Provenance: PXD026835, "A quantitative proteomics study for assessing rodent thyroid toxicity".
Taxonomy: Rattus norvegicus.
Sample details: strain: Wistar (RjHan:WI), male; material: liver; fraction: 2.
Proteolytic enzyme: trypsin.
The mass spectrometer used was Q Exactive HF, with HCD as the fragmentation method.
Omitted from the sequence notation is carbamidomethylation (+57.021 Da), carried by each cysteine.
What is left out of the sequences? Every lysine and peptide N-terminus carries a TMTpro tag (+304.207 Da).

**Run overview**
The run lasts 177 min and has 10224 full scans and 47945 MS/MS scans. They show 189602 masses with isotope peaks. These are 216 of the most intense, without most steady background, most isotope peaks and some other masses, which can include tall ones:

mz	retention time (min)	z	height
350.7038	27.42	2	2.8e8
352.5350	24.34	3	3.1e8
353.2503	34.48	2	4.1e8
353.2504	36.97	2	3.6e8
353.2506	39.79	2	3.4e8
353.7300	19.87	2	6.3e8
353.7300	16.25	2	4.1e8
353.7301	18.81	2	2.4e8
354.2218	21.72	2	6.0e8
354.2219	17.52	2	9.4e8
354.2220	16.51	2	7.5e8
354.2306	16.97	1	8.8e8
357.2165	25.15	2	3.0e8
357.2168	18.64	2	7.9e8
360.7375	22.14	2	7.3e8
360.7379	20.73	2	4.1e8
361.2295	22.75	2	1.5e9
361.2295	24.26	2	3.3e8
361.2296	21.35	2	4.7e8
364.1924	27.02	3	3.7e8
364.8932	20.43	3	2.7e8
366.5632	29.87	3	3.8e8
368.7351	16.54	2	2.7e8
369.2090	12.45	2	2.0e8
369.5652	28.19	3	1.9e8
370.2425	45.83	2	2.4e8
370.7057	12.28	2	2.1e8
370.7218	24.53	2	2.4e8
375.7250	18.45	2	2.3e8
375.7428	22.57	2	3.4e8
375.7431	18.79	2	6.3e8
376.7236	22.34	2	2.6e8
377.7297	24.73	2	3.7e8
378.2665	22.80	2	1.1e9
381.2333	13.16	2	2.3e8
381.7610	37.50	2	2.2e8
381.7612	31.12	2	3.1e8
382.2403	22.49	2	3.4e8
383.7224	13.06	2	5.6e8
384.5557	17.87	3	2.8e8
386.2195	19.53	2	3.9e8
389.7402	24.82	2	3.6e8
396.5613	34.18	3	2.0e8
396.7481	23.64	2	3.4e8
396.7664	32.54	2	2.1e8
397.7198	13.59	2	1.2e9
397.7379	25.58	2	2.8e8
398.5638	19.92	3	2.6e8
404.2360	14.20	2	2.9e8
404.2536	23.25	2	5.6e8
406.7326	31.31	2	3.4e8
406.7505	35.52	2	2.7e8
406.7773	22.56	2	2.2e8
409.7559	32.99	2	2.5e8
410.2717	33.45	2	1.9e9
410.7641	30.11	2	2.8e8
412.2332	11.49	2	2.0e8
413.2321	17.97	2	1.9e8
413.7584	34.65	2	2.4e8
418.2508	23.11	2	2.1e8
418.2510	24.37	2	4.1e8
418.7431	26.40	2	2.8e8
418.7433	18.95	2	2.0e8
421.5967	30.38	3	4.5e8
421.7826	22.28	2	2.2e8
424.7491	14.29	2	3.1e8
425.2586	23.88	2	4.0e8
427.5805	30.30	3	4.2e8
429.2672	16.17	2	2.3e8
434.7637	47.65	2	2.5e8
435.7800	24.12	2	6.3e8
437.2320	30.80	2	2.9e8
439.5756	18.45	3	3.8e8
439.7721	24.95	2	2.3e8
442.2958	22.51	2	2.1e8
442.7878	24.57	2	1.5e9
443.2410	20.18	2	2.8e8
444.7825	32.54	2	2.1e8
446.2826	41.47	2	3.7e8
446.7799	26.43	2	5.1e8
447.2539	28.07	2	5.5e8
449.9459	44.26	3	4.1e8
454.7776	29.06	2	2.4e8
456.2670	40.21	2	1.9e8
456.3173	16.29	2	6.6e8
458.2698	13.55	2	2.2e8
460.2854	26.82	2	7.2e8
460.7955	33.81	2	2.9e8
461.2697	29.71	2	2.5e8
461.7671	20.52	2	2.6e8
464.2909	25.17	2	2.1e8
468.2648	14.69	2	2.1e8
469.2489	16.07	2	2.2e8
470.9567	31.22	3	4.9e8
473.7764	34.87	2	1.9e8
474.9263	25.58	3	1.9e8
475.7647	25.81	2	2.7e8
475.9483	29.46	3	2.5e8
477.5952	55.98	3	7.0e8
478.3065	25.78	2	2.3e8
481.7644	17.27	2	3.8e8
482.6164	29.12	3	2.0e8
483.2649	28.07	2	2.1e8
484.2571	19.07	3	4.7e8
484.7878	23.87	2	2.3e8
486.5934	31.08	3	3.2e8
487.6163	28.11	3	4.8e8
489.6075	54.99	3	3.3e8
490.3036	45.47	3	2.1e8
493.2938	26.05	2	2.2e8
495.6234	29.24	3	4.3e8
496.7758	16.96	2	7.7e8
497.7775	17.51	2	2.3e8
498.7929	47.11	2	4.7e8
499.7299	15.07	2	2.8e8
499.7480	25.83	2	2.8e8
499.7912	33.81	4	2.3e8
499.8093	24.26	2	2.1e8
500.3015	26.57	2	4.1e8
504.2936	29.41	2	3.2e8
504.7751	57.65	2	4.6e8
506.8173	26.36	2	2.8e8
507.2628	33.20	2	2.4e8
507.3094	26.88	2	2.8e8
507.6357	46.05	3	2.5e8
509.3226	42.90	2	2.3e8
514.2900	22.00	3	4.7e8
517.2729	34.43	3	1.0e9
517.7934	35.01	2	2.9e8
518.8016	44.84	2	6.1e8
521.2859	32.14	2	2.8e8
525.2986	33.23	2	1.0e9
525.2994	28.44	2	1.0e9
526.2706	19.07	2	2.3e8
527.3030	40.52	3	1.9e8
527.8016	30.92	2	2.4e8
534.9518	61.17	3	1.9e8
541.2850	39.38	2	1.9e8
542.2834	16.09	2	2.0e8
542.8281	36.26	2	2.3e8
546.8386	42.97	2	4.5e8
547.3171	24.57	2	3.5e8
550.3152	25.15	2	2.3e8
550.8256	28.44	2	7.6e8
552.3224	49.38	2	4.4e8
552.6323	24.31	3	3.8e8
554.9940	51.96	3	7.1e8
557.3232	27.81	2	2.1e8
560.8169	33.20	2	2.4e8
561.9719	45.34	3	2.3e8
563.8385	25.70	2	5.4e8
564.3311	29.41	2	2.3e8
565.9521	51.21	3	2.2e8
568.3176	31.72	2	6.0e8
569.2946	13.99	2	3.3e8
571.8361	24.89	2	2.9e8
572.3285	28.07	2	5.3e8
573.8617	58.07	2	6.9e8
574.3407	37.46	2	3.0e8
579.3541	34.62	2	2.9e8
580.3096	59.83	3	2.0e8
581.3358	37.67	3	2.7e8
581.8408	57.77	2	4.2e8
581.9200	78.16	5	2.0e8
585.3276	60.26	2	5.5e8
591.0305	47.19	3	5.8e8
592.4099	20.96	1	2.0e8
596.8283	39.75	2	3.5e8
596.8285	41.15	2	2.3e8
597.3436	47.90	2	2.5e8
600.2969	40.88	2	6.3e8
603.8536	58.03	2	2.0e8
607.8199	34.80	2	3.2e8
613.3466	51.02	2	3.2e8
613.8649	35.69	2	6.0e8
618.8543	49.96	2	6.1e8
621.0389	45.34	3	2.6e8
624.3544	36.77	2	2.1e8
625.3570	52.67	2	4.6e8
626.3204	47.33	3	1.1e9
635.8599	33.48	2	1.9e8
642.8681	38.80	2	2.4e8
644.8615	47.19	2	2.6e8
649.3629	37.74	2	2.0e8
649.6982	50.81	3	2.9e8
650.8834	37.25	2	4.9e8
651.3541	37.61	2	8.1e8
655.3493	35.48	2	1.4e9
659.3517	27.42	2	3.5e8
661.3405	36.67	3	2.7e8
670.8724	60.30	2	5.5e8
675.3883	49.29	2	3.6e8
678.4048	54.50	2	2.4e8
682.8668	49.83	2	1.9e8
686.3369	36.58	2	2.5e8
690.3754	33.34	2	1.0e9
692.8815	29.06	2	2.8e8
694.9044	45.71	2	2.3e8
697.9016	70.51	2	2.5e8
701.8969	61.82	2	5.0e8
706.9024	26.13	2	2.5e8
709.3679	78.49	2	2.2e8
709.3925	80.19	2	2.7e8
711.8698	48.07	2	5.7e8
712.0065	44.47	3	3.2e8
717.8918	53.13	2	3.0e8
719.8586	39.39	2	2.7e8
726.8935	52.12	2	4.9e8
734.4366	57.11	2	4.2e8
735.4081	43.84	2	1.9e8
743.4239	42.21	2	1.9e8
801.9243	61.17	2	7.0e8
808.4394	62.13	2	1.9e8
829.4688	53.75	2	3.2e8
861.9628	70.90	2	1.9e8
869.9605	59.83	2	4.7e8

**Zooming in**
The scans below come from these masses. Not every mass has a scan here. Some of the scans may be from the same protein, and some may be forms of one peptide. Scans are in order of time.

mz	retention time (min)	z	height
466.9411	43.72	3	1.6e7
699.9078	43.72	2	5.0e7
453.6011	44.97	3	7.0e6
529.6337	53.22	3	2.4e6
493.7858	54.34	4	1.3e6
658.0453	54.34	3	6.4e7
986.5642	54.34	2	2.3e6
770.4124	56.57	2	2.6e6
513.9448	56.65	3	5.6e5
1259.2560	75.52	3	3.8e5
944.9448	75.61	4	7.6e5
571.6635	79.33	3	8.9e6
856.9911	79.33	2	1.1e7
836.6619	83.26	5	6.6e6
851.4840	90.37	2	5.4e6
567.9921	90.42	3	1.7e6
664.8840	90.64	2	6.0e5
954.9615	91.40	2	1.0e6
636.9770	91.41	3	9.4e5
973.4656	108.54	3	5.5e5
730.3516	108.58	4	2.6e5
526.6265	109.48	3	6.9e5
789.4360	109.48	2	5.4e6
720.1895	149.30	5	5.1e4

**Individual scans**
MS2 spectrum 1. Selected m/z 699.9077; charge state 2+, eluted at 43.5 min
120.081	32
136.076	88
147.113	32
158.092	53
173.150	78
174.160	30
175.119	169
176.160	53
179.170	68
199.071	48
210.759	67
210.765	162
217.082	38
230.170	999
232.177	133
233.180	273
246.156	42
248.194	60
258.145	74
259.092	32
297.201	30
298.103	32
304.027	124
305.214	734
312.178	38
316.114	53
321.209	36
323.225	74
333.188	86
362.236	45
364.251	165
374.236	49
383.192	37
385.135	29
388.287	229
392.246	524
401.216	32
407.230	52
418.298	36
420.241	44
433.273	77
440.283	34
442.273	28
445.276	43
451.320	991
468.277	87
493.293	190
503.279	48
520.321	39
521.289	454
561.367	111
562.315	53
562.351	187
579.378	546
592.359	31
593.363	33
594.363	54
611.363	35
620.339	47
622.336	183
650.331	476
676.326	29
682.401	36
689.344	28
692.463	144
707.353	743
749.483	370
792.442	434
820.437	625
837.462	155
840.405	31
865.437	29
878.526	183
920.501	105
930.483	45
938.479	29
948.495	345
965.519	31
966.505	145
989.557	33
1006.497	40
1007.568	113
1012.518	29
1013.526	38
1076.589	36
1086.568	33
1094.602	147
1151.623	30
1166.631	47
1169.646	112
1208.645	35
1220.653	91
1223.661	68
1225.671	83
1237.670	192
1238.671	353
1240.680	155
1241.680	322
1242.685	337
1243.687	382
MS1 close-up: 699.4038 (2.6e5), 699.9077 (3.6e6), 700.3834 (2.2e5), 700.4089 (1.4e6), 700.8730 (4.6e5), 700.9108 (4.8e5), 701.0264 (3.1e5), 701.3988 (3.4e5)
Interpretation: SEEGLQK, firm
Protein: 11-beta-hydroxysteroid dehydrogenase 1 (Hsd11b1, P16232)
Assigned peaks: 259.092 = internal-EE; 298.103 = internal-EEG-H2O; 305.214 = tag ion; 316.114 = internal-EEG; 364.251 = a1; 392.246 = b1; 451.320 = y1; 493.293 = a2; 503.279 = b2-H2O; 521.289 = b2; 561.367 = y2-H2O; 562.351 = y2-NH3; 579.378 = y2; 622.336 = a3; 650.331 = b3; 689.344 = b4-H2O; 692.463 = y3; 707.353 = b4; 749.483 = y4; 792.442 = a5; 820.437 = b5; 878.526 = y5; 920.501 = a6; 930.483 = b6-H2O; 948.495 = b6; 989.557 = y6-H2O; 1007.568 = y6

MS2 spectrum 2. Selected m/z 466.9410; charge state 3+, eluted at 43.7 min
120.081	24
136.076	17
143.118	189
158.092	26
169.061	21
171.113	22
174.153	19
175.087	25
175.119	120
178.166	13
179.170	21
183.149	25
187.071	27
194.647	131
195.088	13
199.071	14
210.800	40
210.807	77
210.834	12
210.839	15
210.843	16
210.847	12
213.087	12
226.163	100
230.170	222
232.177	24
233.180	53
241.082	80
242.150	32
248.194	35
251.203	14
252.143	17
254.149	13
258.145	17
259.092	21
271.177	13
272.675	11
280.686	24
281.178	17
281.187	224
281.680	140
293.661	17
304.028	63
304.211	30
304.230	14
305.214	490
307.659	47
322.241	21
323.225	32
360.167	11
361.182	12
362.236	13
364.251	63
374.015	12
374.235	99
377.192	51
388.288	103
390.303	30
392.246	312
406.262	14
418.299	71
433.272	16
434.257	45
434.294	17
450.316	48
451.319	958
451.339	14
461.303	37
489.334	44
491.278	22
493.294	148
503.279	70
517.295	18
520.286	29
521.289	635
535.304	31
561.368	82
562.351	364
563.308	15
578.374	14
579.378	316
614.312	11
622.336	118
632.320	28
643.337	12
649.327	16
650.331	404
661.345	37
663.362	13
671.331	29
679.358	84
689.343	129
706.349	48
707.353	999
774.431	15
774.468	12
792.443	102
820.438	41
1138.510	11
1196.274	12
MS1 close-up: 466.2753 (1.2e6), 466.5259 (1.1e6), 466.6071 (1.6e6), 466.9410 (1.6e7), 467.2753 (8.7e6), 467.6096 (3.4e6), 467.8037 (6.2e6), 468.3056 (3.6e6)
Same neutral mass as scan 1, at another charge and at about the same time. Recurring here: scan 1's b1, b2, b3, b4, b5, y1 and y2.
Interpretation: SEEGLQK, firm
Protein: 11-beta-hydroxysteroid dehydrogenase 1 (Hsd11b1, P16232)
Assigned peaks: 143.118 = internal-GL-CO; 169.061 = internal-EG-H2O; 171.113 = internal-GL; 187.071 = internal-EG; 226.163 = y1++; 241.082 = internal-EE-H2O; 242.150 = internal-LQ; 259.092 = internal-EE; 281.680 = y2-NH3++; 305.214 = tag ion; 364.251 = a1; 392.246 = b1; 434.294 = y1-NH3; 451.319 = y1; 493.294 = a2; 503.279 = b2-H2O; 521.289 = b2; 561.368 = y2-H2O; 562.351 = y2-NH3; 579.378 = y2; 622.336 = a3; 632.320 = b3-H2O; 650.331 = b3; 679.358 = a4; 689.343 = b4-H2O; 707.353 = b4; 792.443 = a5; 820.438 = b5

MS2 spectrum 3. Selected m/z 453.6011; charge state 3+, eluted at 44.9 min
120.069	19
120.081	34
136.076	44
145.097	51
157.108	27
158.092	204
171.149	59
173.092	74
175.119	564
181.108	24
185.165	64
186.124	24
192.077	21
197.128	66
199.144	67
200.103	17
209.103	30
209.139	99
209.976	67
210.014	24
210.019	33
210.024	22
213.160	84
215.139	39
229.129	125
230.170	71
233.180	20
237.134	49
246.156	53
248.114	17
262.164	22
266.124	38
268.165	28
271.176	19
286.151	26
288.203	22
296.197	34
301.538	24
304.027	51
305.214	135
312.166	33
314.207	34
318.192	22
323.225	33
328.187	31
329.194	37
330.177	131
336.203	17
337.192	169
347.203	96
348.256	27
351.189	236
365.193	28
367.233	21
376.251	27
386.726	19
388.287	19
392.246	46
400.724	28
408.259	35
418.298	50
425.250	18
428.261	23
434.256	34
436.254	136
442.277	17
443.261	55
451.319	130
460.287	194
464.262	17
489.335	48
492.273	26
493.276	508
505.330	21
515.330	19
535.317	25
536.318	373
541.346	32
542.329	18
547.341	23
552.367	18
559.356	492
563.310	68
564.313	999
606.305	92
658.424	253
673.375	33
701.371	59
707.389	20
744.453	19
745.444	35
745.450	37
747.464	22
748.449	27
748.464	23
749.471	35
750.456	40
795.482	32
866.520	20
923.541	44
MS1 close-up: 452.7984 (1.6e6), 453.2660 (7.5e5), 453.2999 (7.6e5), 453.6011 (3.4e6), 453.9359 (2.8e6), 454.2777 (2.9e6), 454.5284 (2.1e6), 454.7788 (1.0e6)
Interpretation: MGAHVVLTAR, firm
Protein: 11-beta-hydroxysteroid dehydrogenase 1 (Hsd11b1, P16232)
Assigned peaks: 145.097 = internal-TA-CO; 157.108 = y1-H2O; 158.092 = y1-NH3; 171.149 = internal-VV-CO; 173.092 = internal-TA; 175.119 = y1; 181.108 = internal-AH-CO; 185.165 = internal-VL-CO; 197.128 = internal-LT-H2O; 199.144 = internal-VV; 209.103 = internal-AH; 209.139 = internal-HV-CO; 213.160 = internal-VL; 215.139 = internal-LT; 229.129 = y2-NH3; 237.134 = internal-HV; 246.156 = y2; 266.124 = internal-GAH; 271.176 = y5-H2O++; 296.197 = internal-VLT-H2O; 305.214 = tag ion; 314.207 = internal-VLT; 329.194 = y3-H2O; 330.177 = y3-NH3; 336.203 = internal-HVV; 347.203 = y3; 351.189 = b4++; 365.193 = internal-GAHV; 400.724 = b5++; 408.259 = a1; 425.250 = y8-NH3++; 436.254 = b1; 442.277 = y4-H2O; 443.261 = y4-NH3; 460.287 = y4; 493.276 = b2; 536.318 = a3; 541.346 = y5-H2O; 542.329 = y5-NH3; 559.356 = y5; 564.313 = b3; 658.424 = y6; 673.375 = a4; 701.371 = b4; 795.482 = y7; 866.520 = y8; 923.541 = y9

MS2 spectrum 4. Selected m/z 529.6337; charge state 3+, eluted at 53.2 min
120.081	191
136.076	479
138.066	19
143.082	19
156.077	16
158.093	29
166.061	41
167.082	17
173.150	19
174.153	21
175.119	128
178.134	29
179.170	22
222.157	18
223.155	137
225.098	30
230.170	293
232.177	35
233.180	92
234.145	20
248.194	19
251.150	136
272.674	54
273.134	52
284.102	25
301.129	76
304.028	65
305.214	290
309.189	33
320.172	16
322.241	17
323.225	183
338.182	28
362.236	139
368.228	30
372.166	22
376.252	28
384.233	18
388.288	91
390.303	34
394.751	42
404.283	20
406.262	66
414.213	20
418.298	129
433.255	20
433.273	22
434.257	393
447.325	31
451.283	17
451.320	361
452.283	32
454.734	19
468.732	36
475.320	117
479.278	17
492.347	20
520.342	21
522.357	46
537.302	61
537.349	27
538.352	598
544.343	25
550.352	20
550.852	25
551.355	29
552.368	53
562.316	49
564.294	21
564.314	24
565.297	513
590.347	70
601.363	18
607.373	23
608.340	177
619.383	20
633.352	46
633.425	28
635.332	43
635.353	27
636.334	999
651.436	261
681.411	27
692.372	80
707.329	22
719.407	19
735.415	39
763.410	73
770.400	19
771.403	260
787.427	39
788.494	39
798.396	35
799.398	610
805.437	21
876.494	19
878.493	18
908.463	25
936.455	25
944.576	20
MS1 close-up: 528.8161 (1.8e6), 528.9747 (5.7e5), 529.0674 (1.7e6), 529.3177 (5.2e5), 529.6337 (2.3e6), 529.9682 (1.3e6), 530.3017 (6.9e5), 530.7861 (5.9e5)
Interpretation: EMAYHLSK, firm
Protein: 11-beta-hydroxysteroid dehydrogenase 1 (Hsd11b1, P16232)
Assigned peaks: 136.076 = imm. Y; 223.155 = internal-HL-CO; 251.150 = internal-HL; 273.134 = internal-YH-CO; 301.129 = internal-YH; 305.214 = tag ion; 320.172 = internal-HLS-H2O; 338.182 = internal-HLS; 372.166 = internal-AYH; 394.751 = y4++; 406.262 = a1; 414.213 = internal-YHL; 434.257 = b1; 451.320 = y1; 468.732 = b5++; 520.342 = y2-H2O; 537.302 = a2; 538.352 = y2; 565.297 = b2; 608.340 = a3; 633.425 = y3-H2O; 636.334 = b3; 651.436 = y3; 771.403 = a4; 788.494 = y4; 799.398 = b4; 908.463 = a5; 936.455 = b5

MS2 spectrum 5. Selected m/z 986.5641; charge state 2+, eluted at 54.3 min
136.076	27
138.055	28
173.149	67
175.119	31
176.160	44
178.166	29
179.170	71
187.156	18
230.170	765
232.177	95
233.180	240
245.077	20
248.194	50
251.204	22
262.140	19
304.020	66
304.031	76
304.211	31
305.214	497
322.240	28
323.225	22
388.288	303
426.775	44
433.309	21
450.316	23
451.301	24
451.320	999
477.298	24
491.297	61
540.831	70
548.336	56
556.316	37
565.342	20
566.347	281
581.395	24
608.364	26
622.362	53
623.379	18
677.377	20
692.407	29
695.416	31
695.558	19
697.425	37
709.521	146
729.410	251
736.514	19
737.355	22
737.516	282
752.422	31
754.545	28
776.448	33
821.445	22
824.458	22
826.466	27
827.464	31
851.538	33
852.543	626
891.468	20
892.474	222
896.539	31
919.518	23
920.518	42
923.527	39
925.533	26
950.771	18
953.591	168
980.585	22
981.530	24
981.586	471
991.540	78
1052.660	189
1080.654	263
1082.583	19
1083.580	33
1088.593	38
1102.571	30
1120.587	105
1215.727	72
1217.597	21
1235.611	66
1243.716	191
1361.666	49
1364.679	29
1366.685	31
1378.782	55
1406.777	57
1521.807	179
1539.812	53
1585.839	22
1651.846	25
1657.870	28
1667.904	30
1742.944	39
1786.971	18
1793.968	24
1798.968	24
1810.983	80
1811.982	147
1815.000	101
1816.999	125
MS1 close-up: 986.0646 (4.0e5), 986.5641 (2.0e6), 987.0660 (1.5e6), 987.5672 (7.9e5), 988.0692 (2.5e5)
Interpretation: KDEVYYDK, firm
Protein: 11-beta-hydroxysteroid dehydrogenase 1 (Hsd11b1, P16232)
Assigned peaks: 136.076 = imm. Y; 245.077 = internal-DE; 305.214 = tag ion; 433.309 = y1-H2O; 451.320 = y1; 540.831 = b4++; 548.336 = y2-H2O; 566.347 = y2; 622.362 = b5++; 709.521 = a1; 729.410 = y3; 737.516 = b1; 852.543 = b2; 892.474 = y4; 953.591 = a3; 981.586 = b3; 991.540 = y5; 1052.660 = a4; 1080.654 = b4; 1102.571 = y6-H2O; 1120.587 = y6; 1215.727 = a5; 1217.597 = y7-H2O; 1235.611 = y7; 1243.716 = b5; 1378.782 = a6; 1406.777 = b6; 1521.807 = b7

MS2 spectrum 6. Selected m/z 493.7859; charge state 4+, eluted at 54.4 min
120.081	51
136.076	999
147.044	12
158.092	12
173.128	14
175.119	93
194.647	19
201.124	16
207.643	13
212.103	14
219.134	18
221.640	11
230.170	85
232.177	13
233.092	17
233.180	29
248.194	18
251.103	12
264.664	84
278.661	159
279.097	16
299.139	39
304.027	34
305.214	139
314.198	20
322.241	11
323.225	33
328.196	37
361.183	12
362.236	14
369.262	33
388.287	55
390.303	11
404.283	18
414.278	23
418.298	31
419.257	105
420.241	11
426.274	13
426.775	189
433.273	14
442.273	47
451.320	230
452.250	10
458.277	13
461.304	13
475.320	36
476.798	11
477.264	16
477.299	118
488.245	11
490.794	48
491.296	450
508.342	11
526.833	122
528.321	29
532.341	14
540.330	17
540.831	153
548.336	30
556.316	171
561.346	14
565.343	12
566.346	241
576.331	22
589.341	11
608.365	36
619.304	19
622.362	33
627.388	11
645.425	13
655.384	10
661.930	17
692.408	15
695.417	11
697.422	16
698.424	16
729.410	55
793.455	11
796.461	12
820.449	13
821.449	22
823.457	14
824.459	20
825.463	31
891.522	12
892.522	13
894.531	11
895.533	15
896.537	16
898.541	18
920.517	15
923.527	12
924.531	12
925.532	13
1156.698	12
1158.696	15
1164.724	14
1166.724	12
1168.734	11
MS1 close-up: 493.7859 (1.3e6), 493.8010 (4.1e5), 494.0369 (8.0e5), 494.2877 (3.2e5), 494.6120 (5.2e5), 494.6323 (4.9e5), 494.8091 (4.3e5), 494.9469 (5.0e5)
Same neutral mass as scan 5, at another charge and at about the same time. The peaks in common include that scan's b4++, b5++, y1, y2 and y3.
Interpretation: KDEVYYDK, firm
Protein: 11-beta-hydroxysteroid dehydrogenase 1 (Hsd11b1, P16232)
Assigned peaks: 136.076 = imm. Y; 251.103 = internal-YD-CO; 279.097 = internal-YD; 305.214 = tag ion; 369.262 = b1++; 426.775 = b2++; 451.320 = y1; 491.296 = b3++; 540.831 = b4++; 548.336 = y2-H2O; 566.346 = y2; 622.362 = b5++; 729.410 = y3

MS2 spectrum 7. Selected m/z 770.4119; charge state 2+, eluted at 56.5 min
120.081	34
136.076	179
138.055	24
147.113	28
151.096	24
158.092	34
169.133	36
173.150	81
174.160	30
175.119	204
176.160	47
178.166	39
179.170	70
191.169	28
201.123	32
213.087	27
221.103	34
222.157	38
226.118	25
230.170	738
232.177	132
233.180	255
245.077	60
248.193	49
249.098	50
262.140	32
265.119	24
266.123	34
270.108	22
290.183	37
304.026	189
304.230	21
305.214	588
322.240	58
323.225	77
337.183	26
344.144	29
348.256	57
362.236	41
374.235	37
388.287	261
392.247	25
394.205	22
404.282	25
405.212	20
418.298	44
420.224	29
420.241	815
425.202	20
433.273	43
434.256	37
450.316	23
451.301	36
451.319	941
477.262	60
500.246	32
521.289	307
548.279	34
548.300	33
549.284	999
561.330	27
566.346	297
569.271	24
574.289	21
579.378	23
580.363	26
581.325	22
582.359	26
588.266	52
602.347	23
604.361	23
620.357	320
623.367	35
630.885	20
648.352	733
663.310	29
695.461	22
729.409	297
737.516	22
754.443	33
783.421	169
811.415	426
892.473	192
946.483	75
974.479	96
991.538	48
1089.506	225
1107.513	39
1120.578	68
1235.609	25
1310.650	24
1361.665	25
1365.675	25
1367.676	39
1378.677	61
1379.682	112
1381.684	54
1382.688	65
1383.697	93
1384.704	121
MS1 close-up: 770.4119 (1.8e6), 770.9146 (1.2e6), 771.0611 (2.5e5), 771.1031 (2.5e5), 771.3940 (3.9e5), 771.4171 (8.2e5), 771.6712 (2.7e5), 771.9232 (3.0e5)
Compared with scan 5, this peptide measures about 432.30 Da lighter. Recurring here: scan 5's y1, y2, y3, y4, y5 and y6. Moved by the same mass: that scan's b2 to 420.241 (b1 here), b3 to 549.284 (b2 here), b4 to 648.352 (b3 here), b5 to 811.415 (b4 here), b6 to 974.479 (b5 here).
Interpretation: DEVYYDK, firm
Protein: 11-beta-hydroxysteroid dehydrogenase 1 (Hsd11b1, P16232)
Assigned peaks: 136.076 = imm. Y; 305.214 = tag ion; 392.247 = a1; 420.241 = b1; 451.319 = y1; 521.289 = a2; 549.284 = b2; 566.346 = y2; 620.357 = a3; 648.352 = b3; 729.409 = y3; 783.421 = a4; 811.415 = b4; 892.473 = y4; 946.483 = a5; 974.479 = b5; 991.538 = y5; 1089.506 = b6; 1120.578 = y6

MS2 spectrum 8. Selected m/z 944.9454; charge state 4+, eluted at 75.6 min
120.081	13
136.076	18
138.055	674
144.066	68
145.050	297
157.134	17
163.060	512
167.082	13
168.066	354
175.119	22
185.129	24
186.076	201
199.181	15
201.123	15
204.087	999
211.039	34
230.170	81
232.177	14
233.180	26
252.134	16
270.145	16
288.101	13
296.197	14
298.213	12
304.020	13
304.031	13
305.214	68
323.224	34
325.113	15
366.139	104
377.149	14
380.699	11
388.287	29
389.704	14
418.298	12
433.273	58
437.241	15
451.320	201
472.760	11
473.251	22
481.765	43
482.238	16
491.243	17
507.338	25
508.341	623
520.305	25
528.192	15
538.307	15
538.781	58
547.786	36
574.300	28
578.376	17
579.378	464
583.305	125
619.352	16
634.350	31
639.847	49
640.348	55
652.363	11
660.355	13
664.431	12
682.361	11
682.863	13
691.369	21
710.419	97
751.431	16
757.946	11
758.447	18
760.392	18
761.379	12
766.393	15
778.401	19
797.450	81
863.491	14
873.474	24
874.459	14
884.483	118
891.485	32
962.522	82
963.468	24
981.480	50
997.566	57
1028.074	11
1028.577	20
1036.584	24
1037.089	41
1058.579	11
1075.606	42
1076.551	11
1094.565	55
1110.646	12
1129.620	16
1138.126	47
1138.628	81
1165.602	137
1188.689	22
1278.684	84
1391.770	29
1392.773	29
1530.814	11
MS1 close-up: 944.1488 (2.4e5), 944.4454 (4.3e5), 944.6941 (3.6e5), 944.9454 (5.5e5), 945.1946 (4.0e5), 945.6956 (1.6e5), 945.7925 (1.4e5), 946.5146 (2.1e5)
Interpretation: QSN[Glycan:HexNAc2Hex8]GSIAIISSMAGK with an M+2 precursor, good
Protein: 11-beta-hydroxysteroid dehydrogenase 1 (Hsd11b1, P16232)
Assigned peaks: 138.055 = HexNAc fragment; 144.066 = HexNAc fragment; 157.134 = internal-IA-CO; 168.066 = HexNAc-2H2O; 185.129 = internal-IA; 186.076 = HexNAc-H2O; 201.123 = internal-SI; 204.087 = HexNAc; 298.213 = internal-IAI; 305.214 = tag ion; 366.139 = HexHexNAc; 377.149 = internal-SSMA; 433.273 = b1; 451.320 = y1; 508.341 = y2; 520.305 = b2; 528.192 = Hex2HexNAc; 579.378 = y3; 634.350 = b3; 691.369 = b4; 710.419 = y4; 760.392 = b5-H2O; 761.379 = b5-NH3; 778.401 = b5; 797.450 = y5; 863.491 = a6; 873.474 = b6-H2O; 874.459 = b6-NH3; 884.483 = y6; 891.485 = b6; 962.522 = b7; 997.566 = y7; 1036.584 = Y0++; 1037.089 = Y0++ isotope; 1058.579 = b8-NH3; 1075.606 = b8; 1110.646 = y8; 1138.126 = Y1++; 1138.628 = Y1++ isotope; 1188.689 = b9

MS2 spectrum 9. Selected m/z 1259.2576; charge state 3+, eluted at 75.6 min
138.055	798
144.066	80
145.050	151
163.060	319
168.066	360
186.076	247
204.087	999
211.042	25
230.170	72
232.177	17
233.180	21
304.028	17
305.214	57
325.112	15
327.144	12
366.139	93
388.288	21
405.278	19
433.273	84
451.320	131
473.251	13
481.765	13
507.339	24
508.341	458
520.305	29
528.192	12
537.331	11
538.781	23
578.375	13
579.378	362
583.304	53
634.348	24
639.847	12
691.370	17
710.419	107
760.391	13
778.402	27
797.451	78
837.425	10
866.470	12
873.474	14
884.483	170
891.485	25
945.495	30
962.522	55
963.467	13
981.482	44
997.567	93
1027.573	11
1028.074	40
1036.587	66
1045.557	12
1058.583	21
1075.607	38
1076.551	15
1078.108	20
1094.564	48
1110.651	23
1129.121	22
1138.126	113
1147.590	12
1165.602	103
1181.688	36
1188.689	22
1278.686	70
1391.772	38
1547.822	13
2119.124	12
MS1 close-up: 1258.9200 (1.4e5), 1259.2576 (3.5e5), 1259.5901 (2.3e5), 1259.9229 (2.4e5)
Interpretation: QSN[Glycan:HexNAc2Hex8]GSIAIISSMAGK with an M+1 precursor, good
Protein: 11-beta-hydroxysteroid dehydrogenase 1 (Hsd11b1, P16232)
Assigned peaks: 138.055 = HexNAc fragment; 144.066 = HexNAc fragment; 168.066 = HexNAc-2H2O; 186.076 = HexNAc-H2O; 204.087 = HexNAc; 305.214 = tag ion; 366.139 = HexHexNAc; 405.278 = a1; 433.273 = b1; 451.320 = y1; 508.341 = y2; 520.305 = b2; 528.192 = Hex2HexNAc; 579.378 = y3; 634.348 = b3; 691.370 = b4; 710.419 = y4; 760.391 = b5-H2O; 778.402 = b5; 797.451 = y5; 866.470 = y6-H2O; 873.474 = b6-H2O; 884.483 = y6; 891.485 = b6; 945.495 = b7-NH3; 962.522 = b7; 997.567 = y7; 1036.587 = Y0++; 1058.583 = b8-NH3; 1075.607 = b8; 1110.651 = y8; 1138.126 = Y1++; 1181.688 = y9; 1188.689 = b9

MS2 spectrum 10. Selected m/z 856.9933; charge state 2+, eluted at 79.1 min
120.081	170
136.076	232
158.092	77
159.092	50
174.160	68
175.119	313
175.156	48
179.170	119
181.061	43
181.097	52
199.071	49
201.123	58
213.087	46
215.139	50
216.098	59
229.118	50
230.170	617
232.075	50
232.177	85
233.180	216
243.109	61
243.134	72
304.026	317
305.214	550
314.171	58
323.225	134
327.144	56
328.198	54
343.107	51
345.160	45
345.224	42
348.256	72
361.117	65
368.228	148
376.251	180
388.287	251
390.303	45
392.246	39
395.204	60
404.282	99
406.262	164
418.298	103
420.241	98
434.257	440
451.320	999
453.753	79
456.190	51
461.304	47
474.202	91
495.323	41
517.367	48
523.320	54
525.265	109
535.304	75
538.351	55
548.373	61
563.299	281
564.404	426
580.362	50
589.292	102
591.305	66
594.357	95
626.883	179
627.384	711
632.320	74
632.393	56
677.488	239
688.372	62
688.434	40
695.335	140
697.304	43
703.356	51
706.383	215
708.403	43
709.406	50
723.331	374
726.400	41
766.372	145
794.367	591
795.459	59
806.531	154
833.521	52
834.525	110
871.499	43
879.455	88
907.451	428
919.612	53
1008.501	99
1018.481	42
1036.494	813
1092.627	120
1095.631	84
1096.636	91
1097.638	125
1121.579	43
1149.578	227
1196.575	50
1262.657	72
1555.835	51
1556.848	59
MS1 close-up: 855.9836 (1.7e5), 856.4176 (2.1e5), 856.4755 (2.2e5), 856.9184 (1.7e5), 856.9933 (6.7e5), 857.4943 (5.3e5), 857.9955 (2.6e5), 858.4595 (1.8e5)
Interpretation: EECALEIIK, firm
Protein: 11-beta-hydroxysteroid dehydrogenase 1 (Hsd11b1, P16232)
Assigned peaks: 305.214 = tag ion; 314.171 = internal-ALE; 343.107 = internal-ECA-H2O; 345.160 = internal-CAL; 361.117 = internal-ECA; 406.262 = a1; 434.257 = b1; 451.320 = y1; 474.202 = internal-ECAL; 535.304 = a2; 563.299 = b2; 564.404 = y2; 677.488 = y3; 695.335 = a3; 723.331 = b3; 766.372 = a4; 794.367 = b4; 806.531 = y4; 879.455 = a5; 907.451 = b5; 919.612 = y5; 1008.501 = a6; 1018.481 = b6-H2O; 1036.494 = b6; 1121.579 = a7; 1149.578 = b7; 1262.657 = b8

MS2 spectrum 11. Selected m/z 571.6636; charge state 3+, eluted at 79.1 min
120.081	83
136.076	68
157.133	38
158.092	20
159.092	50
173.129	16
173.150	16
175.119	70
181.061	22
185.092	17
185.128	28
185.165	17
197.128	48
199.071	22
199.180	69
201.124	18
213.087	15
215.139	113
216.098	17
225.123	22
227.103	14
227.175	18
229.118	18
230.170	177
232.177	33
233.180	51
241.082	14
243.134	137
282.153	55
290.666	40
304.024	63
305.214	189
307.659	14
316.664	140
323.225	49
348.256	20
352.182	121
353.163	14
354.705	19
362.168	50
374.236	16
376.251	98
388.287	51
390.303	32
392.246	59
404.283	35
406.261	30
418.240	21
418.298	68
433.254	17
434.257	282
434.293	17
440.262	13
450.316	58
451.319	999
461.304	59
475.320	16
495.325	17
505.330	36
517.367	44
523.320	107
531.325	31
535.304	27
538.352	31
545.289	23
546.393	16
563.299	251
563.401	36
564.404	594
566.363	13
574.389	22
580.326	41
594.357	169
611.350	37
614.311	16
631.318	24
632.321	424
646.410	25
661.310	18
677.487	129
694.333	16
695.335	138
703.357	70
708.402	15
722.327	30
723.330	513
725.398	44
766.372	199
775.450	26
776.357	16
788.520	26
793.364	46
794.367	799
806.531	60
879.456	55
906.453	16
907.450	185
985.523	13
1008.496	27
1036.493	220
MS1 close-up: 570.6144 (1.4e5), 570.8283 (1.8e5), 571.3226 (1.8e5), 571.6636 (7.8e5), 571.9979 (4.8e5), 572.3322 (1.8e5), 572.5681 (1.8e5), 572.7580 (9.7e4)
The same neutral mass as scan 10, in a different charge state and at about the same time. Recurring here: scan 10's b3, b4, b5, b6, y1, y2, y3 and y4.
Interpretation: EECALEIIK, firm
Protein: 11-beta-hydroxysteroid dehydrogenase 1 (Hsd11b1, P16232)
Assigned peaks: 157.133 = internal-AL-CO; 185.128 = internal-AL; 199.180 = internal-II-CO; 215.139 = internal-LE-CO; 225.123 = internal-LE-H2O; 227.175 = internal-II; 243.134 = internal-LE; 305.214 = tag ion; 406.261 = a1; 434.257 = b1; 434.293 = y1-NH3; 451.319 = y1; 535.304 = a2; 545.289 = b2-H2O; 546.393 = y2-H2O; 563.299 = b2; 564.404 = y2; 677.487 = y3; 695.335 = a3; 723.330 = b3; 766.372 = a4; 776.357 = b4-H2O; 788.520 = y4-H2O; 794.367 = b4; 806.531 = y4; 879.456 = a5; 907.450 = b5; 1008.496 = a6; 1036.493 = b6

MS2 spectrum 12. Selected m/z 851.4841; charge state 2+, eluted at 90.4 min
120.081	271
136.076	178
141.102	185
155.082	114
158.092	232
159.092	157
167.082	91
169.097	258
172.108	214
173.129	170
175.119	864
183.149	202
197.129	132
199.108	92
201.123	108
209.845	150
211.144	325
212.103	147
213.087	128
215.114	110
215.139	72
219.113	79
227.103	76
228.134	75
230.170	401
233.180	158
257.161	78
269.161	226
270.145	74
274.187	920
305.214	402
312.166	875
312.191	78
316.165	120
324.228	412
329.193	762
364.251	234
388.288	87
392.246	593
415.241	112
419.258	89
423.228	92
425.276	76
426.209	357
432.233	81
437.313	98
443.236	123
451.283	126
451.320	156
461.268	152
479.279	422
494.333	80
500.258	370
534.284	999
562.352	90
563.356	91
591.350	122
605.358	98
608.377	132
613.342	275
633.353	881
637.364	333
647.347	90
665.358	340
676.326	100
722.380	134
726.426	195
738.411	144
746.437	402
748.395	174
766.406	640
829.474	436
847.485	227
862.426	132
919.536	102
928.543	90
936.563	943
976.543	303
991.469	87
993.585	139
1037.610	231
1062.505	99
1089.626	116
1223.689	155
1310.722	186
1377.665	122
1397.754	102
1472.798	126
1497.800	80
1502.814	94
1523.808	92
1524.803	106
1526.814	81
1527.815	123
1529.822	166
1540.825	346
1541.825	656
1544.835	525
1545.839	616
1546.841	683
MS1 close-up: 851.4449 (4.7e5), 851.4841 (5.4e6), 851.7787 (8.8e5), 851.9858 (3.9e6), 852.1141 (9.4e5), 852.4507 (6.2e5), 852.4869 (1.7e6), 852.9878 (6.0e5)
Interpretation: SSWTPLLLGNPGR, firm
Protein: 11-beta-hydroxysteroid dehydrogenase 1 (Hsd11b1, P16232)
Assigned peaks: 158.092 = y1-NH3; 159.092 = imm. W; 175.119 = y1; 215.114 = y2-NH3; 305.214 = tag ion; 312.166 = y3-NH3; 312.191 = internal-TPL; 324.228 = internal-PLL; 329.193 = y3; 364.251 = a1; 392.246 = b1; 425.276 = internal-TPLL; 426.209 = y4-NH3; 437.313 = internal-PLLL; 443.236 = y4; 451.283 = a2; 461.268 = b2-H2O; 479.279 = b2; 494.333 = internal-PLLLG; 500.258 = y5; 608.377 = internal-PLLLGN; 613.342 = y6; 637.364 = a3; 647.347 = b3-H2O; 665.358 = b3; 726.426 = y7; 738.411 = a4; 748.395 = b4-H2O; 766.406 = b4; 919.536 = y9-NH3; 936.563 = y9; 976.543 = b6; 1037.610 = y10; 1089.626 = b7; 1223.689 = y11; 1310.722 = y12

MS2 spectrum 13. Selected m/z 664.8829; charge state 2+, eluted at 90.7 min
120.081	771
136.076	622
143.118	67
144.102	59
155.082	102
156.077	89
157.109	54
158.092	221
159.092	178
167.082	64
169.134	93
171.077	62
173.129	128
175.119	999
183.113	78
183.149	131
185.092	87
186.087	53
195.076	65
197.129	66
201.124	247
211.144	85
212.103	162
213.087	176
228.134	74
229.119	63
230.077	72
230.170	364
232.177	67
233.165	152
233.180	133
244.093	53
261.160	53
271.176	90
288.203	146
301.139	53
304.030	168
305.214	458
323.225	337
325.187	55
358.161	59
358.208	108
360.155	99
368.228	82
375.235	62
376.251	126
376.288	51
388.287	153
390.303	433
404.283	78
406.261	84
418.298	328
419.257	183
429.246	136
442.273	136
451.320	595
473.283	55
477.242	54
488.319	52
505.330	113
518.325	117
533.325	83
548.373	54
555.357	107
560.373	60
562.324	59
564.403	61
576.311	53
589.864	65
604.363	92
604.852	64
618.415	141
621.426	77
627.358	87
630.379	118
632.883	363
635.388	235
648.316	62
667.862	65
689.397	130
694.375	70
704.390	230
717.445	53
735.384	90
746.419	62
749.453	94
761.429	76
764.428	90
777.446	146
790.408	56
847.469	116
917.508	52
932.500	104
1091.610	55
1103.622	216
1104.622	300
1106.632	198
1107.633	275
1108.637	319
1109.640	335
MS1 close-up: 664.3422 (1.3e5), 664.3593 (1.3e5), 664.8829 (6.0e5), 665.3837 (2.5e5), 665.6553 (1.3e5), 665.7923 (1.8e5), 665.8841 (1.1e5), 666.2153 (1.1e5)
Interpretation: IM[Oxidation]EFLSLR, firm
Protein: 11-beta-hydroxysteroid dehydrogenase 1 (Hsd11b1, P16232)
Assigned peaks: 120.081 = imm. F; 157.109 = y1-H2O; 158.092 = y1-NH3; 175.119 = y1; 271.176 = y2-NH3; 288.203 = y2; 305.214 = tag ion; 358.208 = y3-NH3; 375.235 = y3; 390.303 = a1; 418.298 = b1; 488.319 = y4; 630.379 = b3-CH4SO; 632.883 = parent-CH4SO++; 635.388 = y5; 694.375 = b3; 746.419 = y6-H2O; 764.428 = y6; 777.446 = b4-CH4SO; 847.469 = y7-CH4SO

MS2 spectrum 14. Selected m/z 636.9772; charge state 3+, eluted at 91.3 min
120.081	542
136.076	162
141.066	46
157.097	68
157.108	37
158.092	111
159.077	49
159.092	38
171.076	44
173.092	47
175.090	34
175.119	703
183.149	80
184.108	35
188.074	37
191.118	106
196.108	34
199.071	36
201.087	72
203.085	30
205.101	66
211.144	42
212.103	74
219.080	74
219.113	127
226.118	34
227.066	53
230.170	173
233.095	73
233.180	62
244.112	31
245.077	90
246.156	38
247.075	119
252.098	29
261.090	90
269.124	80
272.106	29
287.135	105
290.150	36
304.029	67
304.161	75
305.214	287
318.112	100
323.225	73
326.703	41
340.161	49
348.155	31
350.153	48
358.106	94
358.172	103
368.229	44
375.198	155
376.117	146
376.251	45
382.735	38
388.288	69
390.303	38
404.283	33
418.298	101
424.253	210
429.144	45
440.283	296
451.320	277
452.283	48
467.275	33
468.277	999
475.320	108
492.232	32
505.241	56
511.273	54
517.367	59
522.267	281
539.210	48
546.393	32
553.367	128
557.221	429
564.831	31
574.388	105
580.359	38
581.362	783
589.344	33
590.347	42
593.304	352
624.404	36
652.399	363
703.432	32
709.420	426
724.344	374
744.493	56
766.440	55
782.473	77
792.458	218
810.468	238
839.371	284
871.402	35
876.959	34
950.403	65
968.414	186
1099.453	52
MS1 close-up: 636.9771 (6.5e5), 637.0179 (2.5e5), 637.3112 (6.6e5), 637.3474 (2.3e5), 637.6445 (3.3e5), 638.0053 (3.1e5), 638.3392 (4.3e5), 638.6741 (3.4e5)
Interpretation: YIAGTMEDMAFAER, firm
Protein: 11-beta-hydroxysteroid dehydrogenase 1 (Hsd11b1, P16232)
Assigned peaks: 120.081 = imm. F; 136.076 = imm. Y; 141.066 = internal-GT-H2O; 157.108 = y1-H2O; 158.092 = y1-NH3; 159.077 = internal-GT; 173.092 = internal-AE-CO; 175.090 = internal-MA-CO; 175.119 = y1; 191.118 = internal-AF-CO; 201.087 = internal-AE; 203.085 = internal-MA; 205.101 = internal-TM-CO; 219.080 = internal-DM-CO; 219.113 = internal-AF; 227.066 = internal-ED-H2O; 233.095 = internal-TM; 245.077 = internal-ED; 247.075 = internal-DM; 261.090 = internal-ME; 287.135 = y2-NH3; 290.150 = internal-AFA; 304.161 = y2; 305.214 = tag ion; 318.112 = internal-DMA; 348.155 = internal-FAE; 350.153 = internal-MAF; 358.106 = internal-MED-H2O; 358.172 = y3-NH3; 375.198 = y3; 376.117 = internal-MED; 440.283 = a1; 468.277 = b1; 505.241 = y4-NH3; 522.267 = y4; 553.367 = a2; 581.362 = b2; 593.304 = y5; 624.404 = a3; 652.399 = b3; 709.420 = b4; 724.344 = y6; 782.473 = a5; 792.458 = b5-H2O; 810.468 = b5; 839.371 = y7; 950.403 = y8-H2O; 968.414 = y8; 1099.453 = y9

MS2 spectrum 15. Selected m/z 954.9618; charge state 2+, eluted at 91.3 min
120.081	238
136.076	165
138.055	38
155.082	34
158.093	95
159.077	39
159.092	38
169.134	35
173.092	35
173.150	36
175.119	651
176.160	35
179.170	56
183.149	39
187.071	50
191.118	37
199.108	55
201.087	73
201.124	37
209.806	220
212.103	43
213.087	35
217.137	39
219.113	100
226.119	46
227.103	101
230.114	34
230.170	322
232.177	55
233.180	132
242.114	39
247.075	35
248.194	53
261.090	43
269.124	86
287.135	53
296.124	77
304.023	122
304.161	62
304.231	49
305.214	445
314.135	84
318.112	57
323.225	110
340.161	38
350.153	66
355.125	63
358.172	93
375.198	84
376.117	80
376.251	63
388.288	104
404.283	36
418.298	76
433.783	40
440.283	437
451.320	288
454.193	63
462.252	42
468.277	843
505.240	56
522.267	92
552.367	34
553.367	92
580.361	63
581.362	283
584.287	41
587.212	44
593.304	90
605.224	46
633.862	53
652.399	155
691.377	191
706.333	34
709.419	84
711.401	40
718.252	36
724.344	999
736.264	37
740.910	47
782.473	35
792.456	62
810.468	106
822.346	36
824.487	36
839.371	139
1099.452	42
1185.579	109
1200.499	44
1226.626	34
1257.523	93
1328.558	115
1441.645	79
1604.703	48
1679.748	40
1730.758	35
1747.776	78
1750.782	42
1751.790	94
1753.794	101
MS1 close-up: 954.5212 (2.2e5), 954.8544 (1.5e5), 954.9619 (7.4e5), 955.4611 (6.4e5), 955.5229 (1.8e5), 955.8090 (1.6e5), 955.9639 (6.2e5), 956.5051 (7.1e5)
Same neutral mass as scan 14, at another charge and at about the same time. The peaks in common include that scan's y1, y2, y3, y4, y5, y6, y7 and y9.
Interpretation: YIAGTMEDMAFAER, firm
Protein: 11-beta-hydroxysteroid dehydrogenase 1 (Hsd11b1, P16232)
Assigned peaks: 120.081 = imm. F; 136.076 = imm. Y; 158.093 = y1-NH3; 159.077 = internal-GT; 173.092 = internal-AE-CO; 175.119 = y1; 191.118 = internal-AF-CO; 201.087 = internal-AE; 212.103 = internal-AGT-H2O; 219.113 = internal-AF; 230.114 = internal-AGT; 247.075 = internal-DM; 261.090 = internal-ME; 287.135 = y2-NH3; 304.161 = y2; 305.214 = tag ion; 318.112 = internal-DMA; 350.153 = internal-MAF; 358.172 = y3-NH3; 375.198 = y3; 376.117 = internal-MED; 440.283 = a1; 468.277 = b1; 505.240 = y4-NH3; 522.267 = y4; 553.367 = a2; 581.362 = b2; 593.304 = y5; 652.399 = b3; 706.333 = y6-H2O; 709.419 = b4; 724.344 = y6; 782.473 = a5; 792.456 = b5-H2O; 810.468 = b5; 822.346 = y7-NH3; 839.371 = y7; 1099.452 = y9; 1185.579 = b8; 1200.499 = y10; 1257.523 = y11; 1328.558 = y12; 1441.645 = y13

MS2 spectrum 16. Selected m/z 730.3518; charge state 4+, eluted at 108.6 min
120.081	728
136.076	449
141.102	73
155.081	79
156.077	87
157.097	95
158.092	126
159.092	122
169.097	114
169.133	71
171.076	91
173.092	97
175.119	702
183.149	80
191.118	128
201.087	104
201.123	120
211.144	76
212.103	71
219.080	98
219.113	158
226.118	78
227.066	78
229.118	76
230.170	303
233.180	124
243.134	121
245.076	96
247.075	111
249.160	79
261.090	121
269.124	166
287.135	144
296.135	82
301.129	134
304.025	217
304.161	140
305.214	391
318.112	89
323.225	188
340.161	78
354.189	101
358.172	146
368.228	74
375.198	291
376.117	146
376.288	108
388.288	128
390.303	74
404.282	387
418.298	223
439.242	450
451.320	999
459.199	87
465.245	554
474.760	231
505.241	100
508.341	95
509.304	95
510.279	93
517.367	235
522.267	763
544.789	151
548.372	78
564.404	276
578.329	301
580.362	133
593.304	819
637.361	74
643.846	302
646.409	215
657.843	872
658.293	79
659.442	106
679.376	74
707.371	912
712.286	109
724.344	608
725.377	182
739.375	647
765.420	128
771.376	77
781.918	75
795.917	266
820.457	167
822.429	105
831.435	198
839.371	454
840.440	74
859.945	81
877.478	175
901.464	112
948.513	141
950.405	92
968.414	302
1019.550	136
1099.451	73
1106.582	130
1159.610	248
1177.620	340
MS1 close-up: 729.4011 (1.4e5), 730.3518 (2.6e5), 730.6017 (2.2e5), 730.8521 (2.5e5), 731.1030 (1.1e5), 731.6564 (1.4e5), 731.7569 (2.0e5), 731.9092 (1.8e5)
Against scan 14, this peptide measures about 1009.47 Da heavier. The peaks in common include scan 14's y2, y3, y4, y5, y6, y7, y8 and y9.
Interpretation: CLELGAASAHYIAGTMEDMAFAER, firm
Protein: 11-beta-hydroxysteroid dehydrogenase 1 (Hsd11b1, P16232)
Assigned peaks: 120.081 = imm. F; 136.076 = imm. Y; 158.092 = y1-NH3; 173.092 = internal-AE-CO; 175.119 = y1; 191.118 = internal-AF-CO; 201.087 = internal-AE; 219.080 = internal-DM-CO; 219.113 = internal-AF; 227.066 = internal-ED-H2O; 243.134 = internal-LE; 245.076 = internal-ED; 247.075 = internal-DM; 261.090 = internal-ME; 287.135 = y2-NH3; 296.135 = internal-SAH; 301.129 = internal-HY; 304.161 = y2; 305.214 = tag ion; 318.112 = internal-DMA; 358.172 = y3-NH3; 375.198 = y3; 376.117 = internal-MED; 459.199 = internal-SAHY; 465.245 = b1; 505.241 = y4-NH3; 522.267 = y4; 578.329 = b2; 593.304 = y5; 657.843 = b10++; 679.376 = a3; 707.371 = b3; 724.344 = y6; 739.375 = b11++; 795.917 = b12++; 820.457 = b4; 822.429 = b13-H2O++; 831.435 = b13++; 839.371 = y7; 859.945 = b14++; 877.478 = b5; 901.464 = b15-H2O++; 948.513 = b6; 968.414 = y8; 1019.550 = b7; 1099.451 = y9; 1106.582 = b8; 1159.610 = b9-H2O; 1177.620 = b9

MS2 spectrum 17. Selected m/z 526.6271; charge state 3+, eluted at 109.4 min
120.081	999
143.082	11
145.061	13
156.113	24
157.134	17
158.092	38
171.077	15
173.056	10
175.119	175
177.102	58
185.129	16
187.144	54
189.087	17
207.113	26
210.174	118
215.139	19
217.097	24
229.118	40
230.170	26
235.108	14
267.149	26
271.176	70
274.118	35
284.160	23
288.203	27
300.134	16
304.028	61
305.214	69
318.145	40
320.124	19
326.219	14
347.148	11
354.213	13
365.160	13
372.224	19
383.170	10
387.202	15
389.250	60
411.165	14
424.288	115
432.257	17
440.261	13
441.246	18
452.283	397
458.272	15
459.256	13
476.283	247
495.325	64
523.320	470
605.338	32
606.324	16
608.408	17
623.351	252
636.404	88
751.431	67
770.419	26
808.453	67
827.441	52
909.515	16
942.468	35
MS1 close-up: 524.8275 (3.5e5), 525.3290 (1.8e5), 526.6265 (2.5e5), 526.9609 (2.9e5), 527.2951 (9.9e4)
Interpretation: FALDGFFSTIR, firm
Protein: 11-beta-hydroxysteroid dehydrogenase 1 (Hsd11b1, P16232)
Assigned peaks: 120.081 = imm. F; 145.061 = internal-DG-CO; 157.134 = internal-AL-CO; 158.092 = y1-NH3; 171.077 = internal-ST-H2O; 173.056 = internal-DG; 175.119 = y1; 185.129 = internal-AL; 187.144 = internal-TI-CO; 189.087 = internal-ST; 207.113 = internal-FS-CO; 215.139 = internal-TI; 217.097 = internal-FS-H2O; 229.118 = internal-LD; 235.108 = internal-FS; 271.176 = y2-NH3; 288.203 = y2; 305.214 = tag ion; 320.124 = internal-DGF; 372.224 = y3-NH3; 389.250 = y3; 424.288 = a1; 452.283 = b1; 458.272 = y4-H2O; 459.256 = y4-NH3; 476.283 = y4; 495.325 = a2; 523.320 = b2; 605.338 = y5-H2O; 606.324 = y5-NH3; 608.408 = a3; 623.351 = y5; 636.404 = b3; 751.431 = b4; 770.419 = y6; 808.453 = b5; 827.441 = y7; 942.468 = y8

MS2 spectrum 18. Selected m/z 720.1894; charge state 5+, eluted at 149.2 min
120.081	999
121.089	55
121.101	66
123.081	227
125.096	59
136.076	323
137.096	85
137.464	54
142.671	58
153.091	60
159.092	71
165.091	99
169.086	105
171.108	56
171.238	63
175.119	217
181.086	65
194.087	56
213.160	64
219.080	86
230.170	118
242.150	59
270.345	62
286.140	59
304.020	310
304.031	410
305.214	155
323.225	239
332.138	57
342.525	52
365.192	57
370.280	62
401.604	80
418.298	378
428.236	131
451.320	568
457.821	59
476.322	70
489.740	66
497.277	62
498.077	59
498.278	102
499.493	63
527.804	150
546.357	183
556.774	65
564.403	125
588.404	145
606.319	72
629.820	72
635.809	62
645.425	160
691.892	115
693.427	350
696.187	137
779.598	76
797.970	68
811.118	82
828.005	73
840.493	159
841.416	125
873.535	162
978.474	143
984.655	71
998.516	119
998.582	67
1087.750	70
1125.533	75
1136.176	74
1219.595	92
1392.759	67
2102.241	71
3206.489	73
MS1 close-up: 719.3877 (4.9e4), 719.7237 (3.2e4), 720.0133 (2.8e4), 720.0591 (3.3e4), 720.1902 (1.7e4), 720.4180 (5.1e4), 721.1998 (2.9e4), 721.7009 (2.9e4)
Interpretation: LLGGLDMLILNHITQTTMSLFHDDIHSVR with an M+2 precursor, good
Protein: 11-beta-hydroxysteroid dehydrogenase 1 (Hsd11b1, P16232)
Assigned peaks: 120.081 = imm. F; 175.119 = y1; 286.140 = internal-GLD; 305.214 = tag ion; 365.192 = internal-LNH; 418.298 = b1; 489.740 = y8++; 498.278 = y4; 588.404 = b3; 645.425 = b4; 797.970 = b12++; 841.416 = y7; 873.535 = b6; 978.474 = y8

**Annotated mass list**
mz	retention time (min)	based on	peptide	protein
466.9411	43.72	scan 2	SEEGLQK	Hsd11b1
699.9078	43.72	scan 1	SEEGLQK	Hsd11b1
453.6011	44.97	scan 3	MGAHVVLTAR	Hsd11b1
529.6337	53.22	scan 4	EMAYHLSK	Hsd11b1
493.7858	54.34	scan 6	KDEVYYDK	Hsd11b1
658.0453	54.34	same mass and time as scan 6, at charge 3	KDEVYYDK	Hsd11b1
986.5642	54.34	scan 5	KDEVYYDK	Hsd11b1
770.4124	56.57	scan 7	DEVYYDK	Hsd11b1
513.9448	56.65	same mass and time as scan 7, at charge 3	DEVYYDK	Hsd11b1
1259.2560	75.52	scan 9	QSN[Glycan:HexNAc2Hex8]GSIAIISSMAGK with an M+1 precursor	Hsd11b1
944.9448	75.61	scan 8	QSN[Glycan:HexNAc2Hex8]GSIAIISSMAGK with an M+2 precursor	Hsd11b1
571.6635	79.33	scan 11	EECALEIIK	Hsd11b1
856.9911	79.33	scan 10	EECALEIIK	Hsd11b1
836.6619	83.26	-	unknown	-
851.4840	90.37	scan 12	SSWTPLLLGNPGR	Hsd11b1
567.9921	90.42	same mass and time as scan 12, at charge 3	SSWTPLLLGNPGR	Hsd11b1
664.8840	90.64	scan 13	IM[Oxidation]EFLSLR	Hsd11b1
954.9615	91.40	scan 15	YIAGTMEDMAFAER	Hsd11b1
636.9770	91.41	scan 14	YIAGTMEDMAFAER	Hsd11b1
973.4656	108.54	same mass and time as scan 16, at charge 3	CLELGAASAHYIAGTMEDMAFAER	Hsd11b1
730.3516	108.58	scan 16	CLELGAASAHYIAGTMEDMAFAER	Hsd11b1
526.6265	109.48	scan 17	FALDGFFSTIR	Hsd11b1
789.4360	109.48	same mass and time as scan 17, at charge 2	FALDGFFSTIR	Hsd11b1
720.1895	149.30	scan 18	LLGGLDMLILNHITQTTMSLFHDDIHSVR with an M+2 precursor	Hsd11b1

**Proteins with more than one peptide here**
- Scans 1, 2, 3, 4, 5, 6, 7, 8, 9, 10, 11, 12, 13, 14, 15, 16, 17 and 18: 13 peptides of 11-beta-hydroxysteroid dehydrogenase 1 (Hsd11b1, P16232). These scans cover residues 45-69, 74-97, 105-133, 156-170, 184-194, 235-243, 249-269 and 271-278 of its 288 residues.